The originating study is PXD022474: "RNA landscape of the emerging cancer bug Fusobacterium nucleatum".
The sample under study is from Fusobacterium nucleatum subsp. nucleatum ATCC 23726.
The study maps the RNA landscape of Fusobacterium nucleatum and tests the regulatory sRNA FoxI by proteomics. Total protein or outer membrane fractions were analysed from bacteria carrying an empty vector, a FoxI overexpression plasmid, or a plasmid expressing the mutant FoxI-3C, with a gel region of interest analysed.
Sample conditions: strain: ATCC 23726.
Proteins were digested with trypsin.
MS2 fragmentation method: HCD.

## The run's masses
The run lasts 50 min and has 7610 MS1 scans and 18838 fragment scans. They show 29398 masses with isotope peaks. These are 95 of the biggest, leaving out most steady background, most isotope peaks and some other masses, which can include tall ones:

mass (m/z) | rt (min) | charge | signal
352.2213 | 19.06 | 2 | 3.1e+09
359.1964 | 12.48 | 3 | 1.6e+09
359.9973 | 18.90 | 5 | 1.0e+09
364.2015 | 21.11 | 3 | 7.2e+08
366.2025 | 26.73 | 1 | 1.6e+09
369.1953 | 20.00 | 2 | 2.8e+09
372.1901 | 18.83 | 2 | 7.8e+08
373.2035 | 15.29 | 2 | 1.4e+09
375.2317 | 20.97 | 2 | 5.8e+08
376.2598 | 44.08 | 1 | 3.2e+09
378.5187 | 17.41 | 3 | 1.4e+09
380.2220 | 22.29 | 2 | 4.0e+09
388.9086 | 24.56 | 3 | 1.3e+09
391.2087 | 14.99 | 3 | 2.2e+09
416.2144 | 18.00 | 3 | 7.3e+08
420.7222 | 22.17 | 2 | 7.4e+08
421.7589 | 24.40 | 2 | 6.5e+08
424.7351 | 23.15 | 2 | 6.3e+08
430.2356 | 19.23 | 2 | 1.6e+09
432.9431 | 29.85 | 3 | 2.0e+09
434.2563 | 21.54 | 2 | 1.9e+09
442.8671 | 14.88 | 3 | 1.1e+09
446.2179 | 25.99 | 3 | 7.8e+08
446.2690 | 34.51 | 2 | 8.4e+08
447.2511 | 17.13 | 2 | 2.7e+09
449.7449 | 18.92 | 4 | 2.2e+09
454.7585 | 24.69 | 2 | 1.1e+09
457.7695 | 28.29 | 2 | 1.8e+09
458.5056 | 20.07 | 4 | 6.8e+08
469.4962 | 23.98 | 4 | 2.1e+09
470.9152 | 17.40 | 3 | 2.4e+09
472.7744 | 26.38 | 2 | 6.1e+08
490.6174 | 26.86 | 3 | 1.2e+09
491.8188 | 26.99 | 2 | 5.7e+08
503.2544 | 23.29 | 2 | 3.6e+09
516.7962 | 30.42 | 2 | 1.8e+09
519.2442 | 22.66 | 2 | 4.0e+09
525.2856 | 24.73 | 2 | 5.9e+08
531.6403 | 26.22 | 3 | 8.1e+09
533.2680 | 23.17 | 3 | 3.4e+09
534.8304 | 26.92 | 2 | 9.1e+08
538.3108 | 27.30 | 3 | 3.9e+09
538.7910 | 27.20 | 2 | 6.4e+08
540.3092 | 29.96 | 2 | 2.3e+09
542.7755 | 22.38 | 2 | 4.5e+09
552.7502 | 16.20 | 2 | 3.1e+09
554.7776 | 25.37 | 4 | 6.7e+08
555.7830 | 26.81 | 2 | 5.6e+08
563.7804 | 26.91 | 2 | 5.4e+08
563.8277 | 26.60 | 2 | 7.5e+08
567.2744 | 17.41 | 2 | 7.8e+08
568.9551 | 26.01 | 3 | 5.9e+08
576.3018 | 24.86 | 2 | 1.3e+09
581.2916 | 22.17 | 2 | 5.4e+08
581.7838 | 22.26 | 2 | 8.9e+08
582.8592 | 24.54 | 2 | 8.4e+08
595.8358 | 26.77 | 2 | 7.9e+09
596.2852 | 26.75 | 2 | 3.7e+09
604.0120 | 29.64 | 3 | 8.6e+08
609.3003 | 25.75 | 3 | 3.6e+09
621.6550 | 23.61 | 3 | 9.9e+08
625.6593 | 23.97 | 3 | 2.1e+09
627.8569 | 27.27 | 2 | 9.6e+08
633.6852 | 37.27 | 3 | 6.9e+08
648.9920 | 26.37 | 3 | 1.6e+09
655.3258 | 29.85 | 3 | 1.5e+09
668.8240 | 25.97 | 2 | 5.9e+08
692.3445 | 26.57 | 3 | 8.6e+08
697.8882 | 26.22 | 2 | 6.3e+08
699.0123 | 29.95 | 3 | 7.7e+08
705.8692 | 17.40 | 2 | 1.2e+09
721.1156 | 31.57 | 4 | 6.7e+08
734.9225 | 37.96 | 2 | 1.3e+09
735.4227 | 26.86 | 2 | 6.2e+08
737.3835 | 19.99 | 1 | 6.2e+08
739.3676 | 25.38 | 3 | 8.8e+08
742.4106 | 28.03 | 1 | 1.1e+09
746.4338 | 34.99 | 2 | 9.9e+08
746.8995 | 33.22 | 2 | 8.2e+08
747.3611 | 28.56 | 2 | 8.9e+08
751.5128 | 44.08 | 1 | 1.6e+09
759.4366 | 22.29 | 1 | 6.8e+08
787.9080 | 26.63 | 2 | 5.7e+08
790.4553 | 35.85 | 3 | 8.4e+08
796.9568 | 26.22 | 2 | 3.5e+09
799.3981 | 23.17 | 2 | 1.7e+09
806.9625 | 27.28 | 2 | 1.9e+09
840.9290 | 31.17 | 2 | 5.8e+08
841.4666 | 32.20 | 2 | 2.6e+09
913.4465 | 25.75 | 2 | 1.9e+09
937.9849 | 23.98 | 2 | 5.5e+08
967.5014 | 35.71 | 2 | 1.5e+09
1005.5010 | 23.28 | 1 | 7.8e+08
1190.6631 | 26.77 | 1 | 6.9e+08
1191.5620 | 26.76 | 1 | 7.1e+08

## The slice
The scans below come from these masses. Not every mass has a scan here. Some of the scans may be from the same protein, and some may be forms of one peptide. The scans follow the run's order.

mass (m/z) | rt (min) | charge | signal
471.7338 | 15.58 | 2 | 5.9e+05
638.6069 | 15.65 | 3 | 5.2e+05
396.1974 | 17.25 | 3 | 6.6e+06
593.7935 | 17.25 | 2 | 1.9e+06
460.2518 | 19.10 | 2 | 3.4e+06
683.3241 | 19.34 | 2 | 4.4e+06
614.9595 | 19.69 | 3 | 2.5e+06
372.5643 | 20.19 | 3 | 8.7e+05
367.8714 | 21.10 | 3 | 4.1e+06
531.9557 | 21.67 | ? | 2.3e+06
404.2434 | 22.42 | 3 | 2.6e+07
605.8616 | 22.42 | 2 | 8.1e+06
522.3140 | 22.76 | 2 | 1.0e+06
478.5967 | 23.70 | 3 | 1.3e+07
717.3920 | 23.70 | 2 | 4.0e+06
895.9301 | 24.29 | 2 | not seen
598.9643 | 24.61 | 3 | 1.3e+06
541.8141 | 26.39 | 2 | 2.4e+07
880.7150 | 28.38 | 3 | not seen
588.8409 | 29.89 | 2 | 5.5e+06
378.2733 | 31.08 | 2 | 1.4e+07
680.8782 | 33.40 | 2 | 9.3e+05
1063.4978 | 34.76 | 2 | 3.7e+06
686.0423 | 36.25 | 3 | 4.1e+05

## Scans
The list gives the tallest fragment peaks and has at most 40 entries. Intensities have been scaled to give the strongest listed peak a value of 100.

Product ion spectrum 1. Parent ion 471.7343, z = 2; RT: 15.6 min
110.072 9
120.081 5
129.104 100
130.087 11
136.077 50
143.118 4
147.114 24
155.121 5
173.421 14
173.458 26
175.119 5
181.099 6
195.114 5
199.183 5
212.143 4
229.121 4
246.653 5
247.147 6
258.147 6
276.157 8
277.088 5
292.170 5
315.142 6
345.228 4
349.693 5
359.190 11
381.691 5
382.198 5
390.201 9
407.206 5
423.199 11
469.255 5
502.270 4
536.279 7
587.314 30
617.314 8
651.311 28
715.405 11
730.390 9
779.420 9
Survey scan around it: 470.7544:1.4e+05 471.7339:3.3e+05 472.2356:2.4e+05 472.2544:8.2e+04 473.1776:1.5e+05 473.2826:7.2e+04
Matched peaks: {"y1-H2O": 129.104, "y1-NH3": 130.087, "immonium Y": 136.077, "y1": 147.114, "y2-H2O": 258.147, "y2": 276.157, "b2": 292.170, "y6-NH3^2+": 381.691, "y6^2+": 390.201, "y3": 423.199, "b4-H2O": 502.270, "y4": 536.279, "y5-CH4SO": 587.314, "y5": 651.311, "y6-CH4SO": 715.405, "y6": 779.420}
Peptide call: YKDIM(+15.99)EK, firm
Source protein: Fic family protein (HMPREF0397_1493, D5RE58)

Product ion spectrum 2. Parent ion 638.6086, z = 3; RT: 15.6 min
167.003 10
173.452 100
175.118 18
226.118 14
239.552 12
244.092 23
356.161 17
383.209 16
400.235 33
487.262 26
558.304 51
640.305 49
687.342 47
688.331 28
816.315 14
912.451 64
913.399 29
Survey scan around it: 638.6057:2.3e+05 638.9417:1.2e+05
Matched peaks: -
Peptide call: no reliable match

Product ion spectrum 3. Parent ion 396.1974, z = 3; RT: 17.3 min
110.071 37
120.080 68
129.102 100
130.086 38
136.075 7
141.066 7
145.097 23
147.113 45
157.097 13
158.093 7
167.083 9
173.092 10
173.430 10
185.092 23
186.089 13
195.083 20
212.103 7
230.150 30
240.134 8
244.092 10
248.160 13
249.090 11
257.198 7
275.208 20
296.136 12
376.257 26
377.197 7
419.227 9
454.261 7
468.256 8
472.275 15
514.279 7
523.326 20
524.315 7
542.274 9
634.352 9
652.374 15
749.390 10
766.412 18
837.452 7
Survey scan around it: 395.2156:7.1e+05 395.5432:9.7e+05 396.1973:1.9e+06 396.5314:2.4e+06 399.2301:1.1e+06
Matched peaks: {"immonium F": 120.080, "y1-H2O": 129.102, "y1-NH3": 130.086, "internal-TA-CO": 145.097, "y1": 147.113, "internal-AN-CO": 158.093, "internal-TA": 173.092, "b2-CH4SO": 185.092, "internal-AN": 186.089, "internal-TK": 230.150, "internal-NE": 244.092, "b2": 249.090, "y2-H2O": 257.198, "y2": 275.208, "y3": 376.257, "y7^2+": 419.227, "y4": 523.326, "y5-H2O": 634.352, "y5": 652.374, "y6-NH3": 749.390, "y6": 766.412, "y7": 837.452}
Peptide call: M(+15.99)TTANEFTKK, firm
Source protein: phosphoenolpyruvate--glycerone phosphotransferase (dhaK, D5RCT7)

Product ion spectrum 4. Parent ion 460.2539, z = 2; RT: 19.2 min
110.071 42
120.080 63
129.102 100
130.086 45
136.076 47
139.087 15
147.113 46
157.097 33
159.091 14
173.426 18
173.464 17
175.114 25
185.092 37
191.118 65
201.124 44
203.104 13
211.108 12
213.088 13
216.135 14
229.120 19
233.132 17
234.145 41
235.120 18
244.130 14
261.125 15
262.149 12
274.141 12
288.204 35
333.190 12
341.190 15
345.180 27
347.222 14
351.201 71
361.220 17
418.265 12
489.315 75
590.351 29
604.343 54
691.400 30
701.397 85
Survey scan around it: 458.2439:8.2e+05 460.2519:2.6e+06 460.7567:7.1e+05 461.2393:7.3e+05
Matched peaks: {"immonium F": 120.080, "a2": 191.118, "y2": 262.149, "y6^2+": 351.201, "y3": 361.220, "y4": 489.315, "y5": 604.343, "y6": 701.397}
Peptide call: AFPDKVSR, firm
Source protein: phosphoenolpyruvate--glycerone phosphotransferase (dhaK, D5RCT7)

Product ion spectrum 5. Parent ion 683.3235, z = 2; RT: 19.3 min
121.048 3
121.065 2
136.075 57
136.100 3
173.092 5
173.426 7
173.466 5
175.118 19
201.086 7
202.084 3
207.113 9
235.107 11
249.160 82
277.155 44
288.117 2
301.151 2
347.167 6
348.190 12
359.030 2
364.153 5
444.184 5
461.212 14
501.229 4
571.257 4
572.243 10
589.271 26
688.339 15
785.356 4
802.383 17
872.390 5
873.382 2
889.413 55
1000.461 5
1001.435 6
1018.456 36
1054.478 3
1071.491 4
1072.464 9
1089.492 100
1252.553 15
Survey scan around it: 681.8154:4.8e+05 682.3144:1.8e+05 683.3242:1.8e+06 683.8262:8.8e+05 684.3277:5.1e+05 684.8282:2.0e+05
Matched peaks: {"immonium Y": 136.075, "internal-AE-CO": 173.092, "y1": 175.118, "internal-AE": 201.086, "internal-SN": 202.084, "internal-YA-CO": 207.113, "internal-YA": 235.107, "a2": 249.160, "b2": 277.155, "internal-AES": 288.117, "internal-SNV": 301.151, "y3": 347.167, "b3": 348.190, "internal-YAE": 364.153, "y4-NH3": 444.184, "y4": 461.212, "y5-H2O": 571.257, "y5-NH3": 572.243, "y5": 589.271, "y6": 688.339, "y7-NH3": 785.356, "y7": 802.383, "y8-NH3": 872.390, "y8": 889.413, "y9-NH3": 1001.435, "y9": 1018.456, "y10-H2O": 1071.491, "y10-NH3": 1072.464, "y10": 1089.492, "y11": 1252.553}
Peptide call: IYAESNVQNGDR, firm
Source protein: phosphoenolpyruvate--glycerone phosphotransferase (dhaK, D5RCT7)

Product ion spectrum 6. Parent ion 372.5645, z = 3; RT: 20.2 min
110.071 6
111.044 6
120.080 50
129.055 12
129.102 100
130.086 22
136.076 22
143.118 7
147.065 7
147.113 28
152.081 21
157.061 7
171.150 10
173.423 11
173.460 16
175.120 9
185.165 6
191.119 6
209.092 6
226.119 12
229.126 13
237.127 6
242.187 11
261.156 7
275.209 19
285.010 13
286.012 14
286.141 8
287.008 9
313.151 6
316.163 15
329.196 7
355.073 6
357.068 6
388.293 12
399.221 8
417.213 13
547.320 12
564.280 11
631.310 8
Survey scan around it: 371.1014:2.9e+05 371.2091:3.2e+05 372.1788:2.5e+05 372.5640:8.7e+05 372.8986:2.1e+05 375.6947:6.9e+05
Matched peaks: {"y1-H2O": 129.102, "y1-NH3": 130.086, "y1": 147.113, "y2": 275.209, "b3-NH3": 313.151, "y3": 388.293}
Peptide call: SNKLDGIIKK, fair
Source protein: Fic family protein (HMPREF0397_1493, D5RE58), if the peptide is right

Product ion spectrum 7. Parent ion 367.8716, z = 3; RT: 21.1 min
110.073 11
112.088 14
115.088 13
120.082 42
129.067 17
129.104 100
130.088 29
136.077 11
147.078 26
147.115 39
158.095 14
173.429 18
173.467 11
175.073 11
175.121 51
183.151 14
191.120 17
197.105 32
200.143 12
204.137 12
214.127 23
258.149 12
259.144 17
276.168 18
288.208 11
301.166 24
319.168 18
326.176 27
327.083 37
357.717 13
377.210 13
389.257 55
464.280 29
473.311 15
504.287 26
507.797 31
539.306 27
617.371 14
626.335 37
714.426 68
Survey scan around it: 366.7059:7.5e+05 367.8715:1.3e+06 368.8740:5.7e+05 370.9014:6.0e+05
Matched peaks: {"immonium R-NH3": 112.088, "a2": 147.078, "y1-NH3": 158.095, "b2": 175.073, "y1": 175.121, "y2-NH3": 259.144, "y2": 276.168, "internal-SGR": 301.166, "internal-PLD": 326.176, "y6^2+": 357.717, "y3": 389.257, "y8^2+": 464.280, "y4": 504.287, "y9^2+": 507.797, "y5": 617.371, "y6": 714.426}
Peptide call: SSGRPLDLTR, firm
Source protein: S-methyl-5-thioribose kinase (mtnK, D5RDB2)

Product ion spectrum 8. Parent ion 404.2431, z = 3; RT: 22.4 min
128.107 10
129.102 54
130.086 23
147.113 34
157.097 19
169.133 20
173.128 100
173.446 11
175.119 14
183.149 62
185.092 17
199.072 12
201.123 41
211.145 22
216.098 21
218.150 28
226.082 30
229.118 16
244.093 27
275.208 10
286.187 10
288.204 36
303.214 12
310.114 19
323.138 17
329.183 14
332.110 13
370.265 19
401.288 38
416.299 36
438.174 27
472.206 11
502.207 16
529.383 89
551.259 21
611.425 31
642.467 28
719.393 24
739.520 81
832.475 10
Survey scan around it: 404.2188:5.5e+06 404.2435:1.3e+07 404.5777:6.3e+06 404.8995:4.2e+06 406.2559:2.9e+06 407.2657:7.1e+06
Matched peaks: {"y1-H2O": 129.102, "y1-NH3": 130.086, "y1": 147.113, "a2": 201.123, "b2": 229.118, "y2-NH3": 286.187, "y2": 303.214, "y6^2+": 370.265, "y3": 416.299, "b4": 472.206, "y4": 529.383, "y5": 642.467, "y6": 739.520}
Peptide call: VENEPIIIRK, firm
Source protein: phosphoenolpyruvate--glycerone phosphotransferase (dhaK, D5RCT7)

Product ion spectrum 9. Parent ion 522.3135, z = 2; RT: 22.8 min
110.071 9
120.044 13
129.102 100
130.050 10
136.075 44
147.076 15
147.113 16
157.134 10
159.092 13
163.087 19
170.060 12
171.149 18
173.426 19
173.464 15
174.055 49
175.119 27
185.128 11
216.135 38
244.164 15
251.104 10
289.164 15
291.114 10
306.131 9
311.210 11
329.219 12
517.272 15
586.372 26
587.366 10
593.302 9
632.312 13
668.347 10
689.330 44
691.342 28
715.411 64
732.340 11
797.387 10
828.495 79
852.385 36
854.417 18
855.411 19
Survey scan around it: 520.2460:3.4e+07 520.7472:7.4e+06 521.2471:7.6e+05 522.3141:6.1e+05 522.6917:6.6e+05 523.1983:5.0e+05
Matched peaks: {"y1": 175.119, "b2": 216.135, "b3-H2O": 311.210, "b3": 329.219, "y5": 586.372, "y6": 715.411, "y7": 828.495}
Peptide call: SKIEANILR, fair
Source protein: S-methyl-5-thioribose kinase (mtnK, D5RDB2), if the peptide is right

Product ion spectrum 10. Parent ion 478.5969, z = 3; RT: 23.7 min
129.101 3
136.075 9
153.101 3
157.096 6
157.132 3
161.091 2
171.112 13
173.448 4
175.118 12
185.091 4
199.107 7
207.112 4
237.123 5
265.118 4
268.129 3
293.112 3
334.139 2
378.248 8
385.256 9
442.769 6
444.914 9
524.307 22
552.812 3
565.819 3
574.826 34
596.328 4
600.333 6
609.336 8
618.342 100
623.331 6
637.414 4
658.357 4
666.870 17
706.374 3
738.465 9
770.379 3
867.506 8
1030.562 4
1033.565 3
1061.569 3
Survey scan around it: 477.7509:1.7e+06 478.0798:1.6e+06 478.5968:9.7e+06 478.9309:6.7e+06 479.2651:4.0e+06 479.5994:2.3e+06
Matched peaks: {"immonium Y": 136.075, "internal-PS-CO": 157.096, "a2": 171.112, "y1": 175.118, "internal-PS": 185.091, "b2": 199.107, "internal-TY-CO": 237.123, "internal-TY": 265.118, "b3-H2O": 268.129, "internal-YE": 293.112, "y6^2+": 378.248, "y3": 385.256, "y7^2+": 442.769, "y11^3+": 444.914, "y8^2+": 524.307, "y9-H2O^2+": 565.819, "y9^2+": 574.826, "y10-H2O^2+": 609.336, "y10^2+": 618.342, "y5-NH3": 637.414, "y11-NH3^2+": 658.357, "y11^2+": 666.870, "y6-NH3": 738.465, "y7-NH3": 867.506, "y8-NH3": 1030.562}
Peptide call: TPSTYETIRPLR, firm
Source protein: Cell shape-determining protein MreB (ppx, D5RDX3)

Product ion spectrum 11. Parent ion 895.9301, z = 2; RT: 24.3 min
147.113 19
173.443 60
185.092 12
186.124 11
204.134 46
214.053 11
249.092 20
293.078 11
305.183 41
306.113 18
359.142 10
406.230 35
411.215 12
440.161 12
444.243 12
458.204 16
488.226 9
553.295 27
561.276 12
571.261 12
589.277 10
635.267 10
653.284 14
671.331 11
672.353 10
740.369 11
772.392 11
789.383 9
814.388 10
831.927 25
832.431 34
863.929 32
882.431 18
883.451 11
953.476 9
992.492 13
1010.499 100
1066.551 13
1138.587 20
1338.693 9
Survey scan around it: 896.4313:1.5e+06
Matched peaks: {"y1": 147.113, "b2-CH4SO": 185.092, "y2-H2O": 186.124, "y2": 204.134, "b2": 249.092, "y3": 305.183, "b3": 306.113, "y4": 406.230, "internal-PC(+57.02)TV": 458.204, "y5": 553.295, "y10-NH3^2+": 561.276, "precursor-CH4SO^2+": 863.929, "y9-H2O": 992.492, "y9": 1010.499, "y10": 1138.587, "y12": 1338.693}
Peptide call: TM(+15.99)GM(+15.99)SLKPC(+57.02)TVFTTGK, firm
Source protein: phosphoenolpyruvate--glycerone phosphotransferase (dhaK, D5RCT7)

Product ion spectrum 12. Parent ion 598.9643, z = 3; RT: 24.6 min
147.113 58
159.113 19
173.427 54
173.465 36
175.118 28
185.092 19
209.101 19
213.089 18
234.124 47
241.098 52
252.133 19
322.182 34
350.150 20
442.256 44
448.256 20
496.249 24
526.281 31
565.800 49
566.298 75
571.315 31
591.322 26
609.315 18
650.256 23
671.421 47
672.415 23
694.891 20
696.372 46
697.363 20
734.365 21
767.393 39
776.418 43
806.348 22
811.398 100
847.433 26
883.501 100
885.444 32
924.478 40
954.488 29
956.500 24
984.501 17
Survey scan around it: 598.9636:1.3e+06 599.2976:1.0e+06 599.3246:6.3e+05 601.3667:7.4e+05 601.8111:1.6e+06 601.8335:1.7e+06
Matched peaks: {"y1": 175.118, "a2": 234.124, "y2": 322.182, "y4": 496.249, "y5-H2O": 591.322, "y6": 696.372, "y13^2+": 767.393, "y7": 811.398, "y8": 924.478, "a8": 956.500, "b8": 984.501}
Peptide call: NFKDTQHIDSLSSFR, firm
Source protein: Fic family protein (HMPREF0397_1493, D5RE58)

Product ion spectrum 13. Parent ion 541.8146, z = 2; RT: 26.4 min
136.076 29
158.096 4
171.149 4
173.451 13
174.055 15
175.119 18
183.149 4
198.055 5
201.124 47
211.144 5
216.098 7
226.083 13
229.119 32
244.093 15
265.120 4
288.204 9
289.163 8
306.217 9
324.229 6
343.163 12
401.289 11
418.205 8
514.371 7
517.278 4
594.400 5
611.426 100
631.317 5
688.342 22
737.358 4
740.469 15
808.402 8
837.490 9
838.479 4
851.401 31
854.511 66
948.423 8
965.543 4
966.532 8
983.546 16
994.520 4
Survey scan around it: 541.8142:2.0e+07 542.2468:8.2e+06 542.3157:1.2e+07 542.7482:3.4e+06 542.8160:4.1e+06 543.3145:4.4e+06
Against scan 8, this peptide measures about 128.09 Da lighter. Recurring here: scan 8's b2. Moved by the same mass: scan 8's y2 to 175.119 (y1 here), y3 to 288.204 (y2 here), y4 to 401.289 (y3 here), y5 to 514.371 (y4 here), y6 to 611.426 (y5 here).
Matched peaks: {"y1": 175.119, "internal-PI-CO": 183.149, "a2": 201.124, "internal-PI": 211.144, "internal-EN-CO": 216.098, "internal-EN-H2O": 226.083, "b2": 229.119, "internal-EN": 244.093, "y2": 288.204, "y5^2+": 306.217, "internal-PII": 324.229, "b3": 343.163, "y3": 401.289, "y4": 514.371, "y5-NH3": 594.400, "y5": 611.426, "y6": 740.469, "y7-NH3": 837.490, "y7": 854.511, "y8-H2O": 965.543, "y8-NH3": 966.532, "y8": 983.546}
Peptide call: VENEPIIIR, firm
Source protein: phosphoenolpyruvate--glycerone phosphotransferase (dhaK, D5RCT7)

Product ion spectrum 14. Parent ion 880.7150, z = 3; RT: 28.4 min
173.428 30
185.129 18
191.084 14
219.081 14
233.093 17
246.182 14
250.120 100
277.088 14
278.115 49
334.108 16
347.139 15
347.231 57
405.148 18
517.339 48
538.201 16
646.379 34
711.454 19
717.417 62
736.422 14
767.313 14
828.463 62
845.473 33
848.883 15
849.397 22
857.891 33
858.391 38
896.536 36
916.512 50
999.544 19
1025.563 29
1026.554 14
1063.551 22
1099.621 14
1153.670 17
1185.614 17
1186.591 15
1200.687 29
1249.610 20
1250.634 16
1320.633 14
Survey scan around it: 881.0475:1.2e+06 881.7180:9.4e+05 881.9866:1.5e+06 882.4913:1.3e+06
Matched peaks: {"internal-M(+15.99)A-CO": 191.084, "internal-M(+15.99)A": 219.081, "y2": 246.182, "a2": 250.120, "internal-EM(+15.99)": 277.088, "b2": 278.115, "b3-H2O": 347.139, "y3": 347.231, "b4-NH3": 405.148, "y5": 517.339, "internal-M(+15.99)NFE": 538.201, "y6": 646.379, "y7": 717.417, "y8": 845.473, "y10": 1063.551, "y12": 1249.610, "y13": 1320.633}
Peptide call: NYSGDVM(+15.99)NFEM(+15.99)AGEMSQAEGITVK, good
Source protein: a variant or close relative of phosphoenolpyruvate--glycerone phosphotransferase (dhaK, D5RCT7)

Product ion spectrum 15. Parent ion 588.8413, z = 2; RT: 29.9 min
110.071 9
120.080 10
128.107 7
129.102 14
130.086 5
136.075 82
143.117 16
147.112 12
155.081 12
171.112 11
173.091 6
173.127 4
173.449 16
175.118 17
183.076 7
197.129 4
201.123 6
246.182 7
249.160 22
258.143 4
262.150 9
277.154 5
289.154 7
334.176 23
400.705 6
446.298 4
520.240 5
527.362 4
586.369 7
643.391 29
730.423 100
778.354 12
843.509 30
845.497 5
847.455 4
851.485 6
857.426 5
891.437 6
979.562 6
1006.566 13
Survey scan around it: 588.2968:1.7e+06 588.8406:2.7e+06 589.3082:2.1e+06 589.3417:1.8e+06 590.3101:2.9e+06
Matched peaks: {"immonium Y": 136.075, "a2": 143.117, "b2": 171.112, "internal-IS-CO": 173.127, "y1": 175.118, "internal-IS": 201.123, "internal-IY-CO": 249.160, "internal-ISG": 258.143, "internal-IY": 277.154, "b3": 334.176, "y6": 586.369, "y7": 643.391, "y8": 730.423, "y9": 843.509, "y10": 1006.566}
Peptide call: GIYISGGGALLR, firm
Source protein: Cell shape-determining protein MreB (ppx, D5RDX3)

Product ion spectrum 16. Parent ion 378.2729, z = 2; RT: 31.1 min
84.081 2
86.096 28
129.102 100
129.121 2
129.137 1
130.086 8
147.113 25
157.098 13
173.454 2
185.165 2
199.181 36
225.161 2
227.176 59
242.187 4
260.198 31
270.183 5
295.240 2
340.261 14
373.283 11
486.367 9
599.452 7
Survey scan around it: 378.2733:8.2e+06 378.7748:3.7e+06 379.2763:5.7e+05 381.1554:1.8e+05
Matched peaks: {"immonium K-NH3": 84.081, "immonium L/I": 86.096, "a2": 129.102, "y1-NH3": 130.086, "y1": 147.113, "b2": 157.098, "internal-LL-CO": 199.181, "internal-LL": 227.176, "a3": 242.187, "y2": 260.198, "b3": 270.183, "internal-LLI": 340.261, "y3": 373.283, "y4": 486.367, "y5": 599.452}
Peptide call: GVLLIIK, firm
Source protein: phosphoenolpyruvate--glycerone phosphotransferase (dhaK, D5RCT7)

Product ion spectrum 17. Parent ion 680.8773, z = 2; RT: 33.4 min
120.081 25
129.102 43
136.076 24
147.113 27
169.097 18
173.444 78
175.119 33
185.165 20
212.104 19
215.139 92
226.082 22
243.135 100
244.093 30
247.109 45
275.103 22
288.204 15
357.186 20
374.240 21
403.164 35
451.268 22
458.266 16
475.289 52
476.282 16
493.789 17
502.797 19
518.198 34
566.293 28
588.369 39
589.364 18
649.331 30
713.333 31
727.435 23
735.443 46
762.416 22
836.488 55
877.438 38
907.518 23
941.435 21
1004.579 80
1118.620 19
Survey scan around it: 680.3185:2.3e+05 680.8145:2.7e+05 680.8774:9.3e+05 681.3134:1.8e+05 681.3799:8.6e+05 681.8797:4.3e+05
Matched peaks: {"immonium F": 120.081, "y1-H2O": 129.102, "y1": 147.113, "internal-PA": 169.097, "internal-NP": 212.104, "a2": 215.139, "internal-EN-H2O": 226.082, "b2": 243.135, "internal-EN": 244.093, "y3": 374.240, "y4-NH3": 458.266, "y4": 475.289, "y9-H2O^2+": 493.789, "y9^2+": 502.797, "y5": 588.369, "y6": 735.443, "y7": 836.488, "y8": 907.518, "y9": 1004.579, "y10": 1118.620}
Peptide call: IENPATFITNLK, firm
Source protein: Fic family protein (HMPREF0397_1493, D5RE58)

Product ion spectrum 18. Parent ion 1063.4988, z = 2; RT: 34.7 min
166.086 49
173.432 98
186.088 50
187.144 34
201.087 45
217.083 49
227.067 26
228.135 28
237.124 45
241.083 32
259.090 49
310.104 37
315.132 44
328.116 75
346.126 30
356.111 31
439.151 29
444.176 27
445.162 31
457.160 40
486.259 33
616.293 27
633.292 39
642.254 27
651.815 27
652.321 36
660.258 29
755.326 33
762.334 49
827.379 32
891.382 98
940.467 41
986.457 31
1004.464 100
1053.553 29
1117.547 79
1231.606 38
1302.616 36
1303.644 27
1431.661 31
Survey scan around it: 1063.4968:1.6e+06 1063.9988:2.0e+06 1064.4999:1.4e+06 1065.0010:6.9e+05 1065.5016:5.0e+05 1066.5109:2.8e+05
Matched peaks: {"y1": 166.086, "internal-NA": 186.088, "internal-AE": 201.087, "internal-DT": 217.083, "internal-LN": 228.135, "y2": 237.124, "internal-NAE": 315.132, "internal-EDT-H2O": 328.116, "internal-EDT": 346.126, "internal-NAEE": 444.176, "b4": 486.259, "b10^2+": 616.293, "b5": 633.292, "b11^2+": 651.815, "b11^2+ M+1": 652.321, "b6": 762.334, "b7-CH4SO": 827.379, "b7": 891.382, "b8-CH4SO": 940.467, "b8-H2O": 986.457, "b8": 1004.464, "b9-CH4SO": 1053.553, "b9": 1117.547, "b10": 1231.606, "b11": 1302.616, "b12": 1431.661}
Peptide call: LDKEM(+15.99)EELLNAEEDTIAF, firm
Source protein: phosphoenolpyruvate--glycerone phosphotransferase (dhaK, D5RCT7)

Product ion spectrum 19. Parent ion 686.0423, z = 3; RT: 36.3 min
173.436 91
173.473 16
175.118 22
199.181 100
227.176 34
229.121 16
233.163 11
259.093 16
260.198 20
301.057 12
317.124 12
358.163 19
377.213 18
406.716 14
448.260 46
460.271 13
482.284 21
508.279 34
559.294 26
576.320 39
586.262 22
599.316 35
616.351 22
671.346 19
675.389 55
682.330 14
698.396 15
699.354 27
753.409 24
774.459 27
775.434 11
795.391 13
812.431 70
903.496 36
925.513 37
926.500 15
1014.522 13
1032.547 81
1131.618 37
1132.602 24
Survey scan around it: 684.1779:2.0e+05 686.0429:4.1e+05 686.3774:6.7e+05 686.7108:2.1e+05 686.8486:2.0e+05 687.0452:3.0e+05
Matched peaks: {"a2": 199.181, "b2": 227.176, "internal-VE": 229.121, "internal-EE": 259.093, "y2": 260.198, "internal-VEE": 358.163, "b7^2+": 406.716, "y4": 448.260, "y5-NH3": 559.294, "y5": 576.320, "y6": 675.389, "b6": 698.396, "y7": 774.459, "b7-NH3": 795.391, "b7": 812.431, "y8": 903.496, "b8": 925.513, "y9-H2O": 1014.522, "y9": 1032.547, "y10": 1131.618}
Peptide call: LINDKNNIVEEVVQGMIK, firm
Source protein: phosphoenolpyruvate--glycerone phosphotransferase (dhaK, D5RCT7)

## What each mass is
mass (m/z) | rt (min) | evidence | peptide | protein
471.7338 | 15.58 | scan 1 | YKDIM(+15.99)EK | Fic family protein (D5RE58)
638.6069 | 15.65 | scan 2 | unlabelled | -
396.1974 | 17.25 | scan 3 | M(+15.99)TTANEFTKK | dhaK
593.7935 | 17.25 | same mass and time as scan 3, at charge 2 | M(+15.99)TTANEFTKK | dhaK
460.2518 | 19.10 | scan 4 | AFPDKVSR | dhaK
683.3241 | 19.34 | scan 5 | IYAESNVQNGDR | dhaK
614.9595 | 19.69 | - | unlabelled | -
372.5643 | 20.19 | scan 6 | SNKLDGIIKK (uncertain) | Fic family protein (D5RE58), if the peptide is right
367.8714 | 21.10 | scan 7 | SSGRPLDLTR | mtnK
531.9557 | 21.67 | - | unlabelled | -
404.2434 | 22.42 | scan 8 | VENEPIIIRK | dhaK
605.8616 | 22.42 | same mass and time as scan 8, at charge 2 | VENEPIIIRK | dhaK
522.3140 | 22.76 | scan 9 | SKIEANILR (uncertain) | mtnK, if the peptide is right
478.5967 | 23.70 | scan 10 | TPSTYETIRPLR | ppx
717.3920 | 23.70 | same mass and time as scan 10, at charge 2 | TPSTYETIRPLR | ppx
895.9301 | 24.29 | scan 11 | TM(+15.99)GM(+15.99)SLKPC(+57.02)TVFTTGK | dhaK
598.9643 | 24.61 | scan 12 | NFKDTQHIDSLSSFR | Fic family protein (D5RE58)
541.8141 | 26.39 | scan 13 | VENEPIIIR | dhaK
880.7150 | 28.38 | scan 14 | NYSGDVM(+15.99)NFEM(+15.99)AGEMSQAEGITVK | a variant or close relative of dhaK
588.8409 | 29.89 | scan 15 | GIYISGGGALLR | ppx
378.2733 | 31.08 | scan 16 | GVLLIIK | dhaK
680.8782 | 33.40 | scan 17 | IENPATFITNLK | Fic family protein (D5RE58)
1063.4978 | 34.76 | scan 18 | LDKEM(+15.99)EELLNAEEDTIAF | dhaK
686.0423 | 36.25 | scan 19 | LINDKNNIVEEVVQGMIK | dhaK

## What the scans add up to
- Scans 1, 12 and 17: 3 peptides of Fic family protein (HMPREF0397_1493, D5RE58). These scans cover residues 26-37 and 140-161 of its 420 residues. Scan 6 may belong here too.
- Scans 3, 4, 5, 8, 11, 13, 14, 16, 18 and 19: 10 peptides of phosphoenolpyruvate--glycerone phosphotransferase (dhaK, D5RCT7) or of its close relatives.
- Scans 10 and 15: 2 peptides of Cell shape-determining protein MreB (ppx, D5RDX3). These scans cover residues 71-82 and 294-305 of its 354 residues.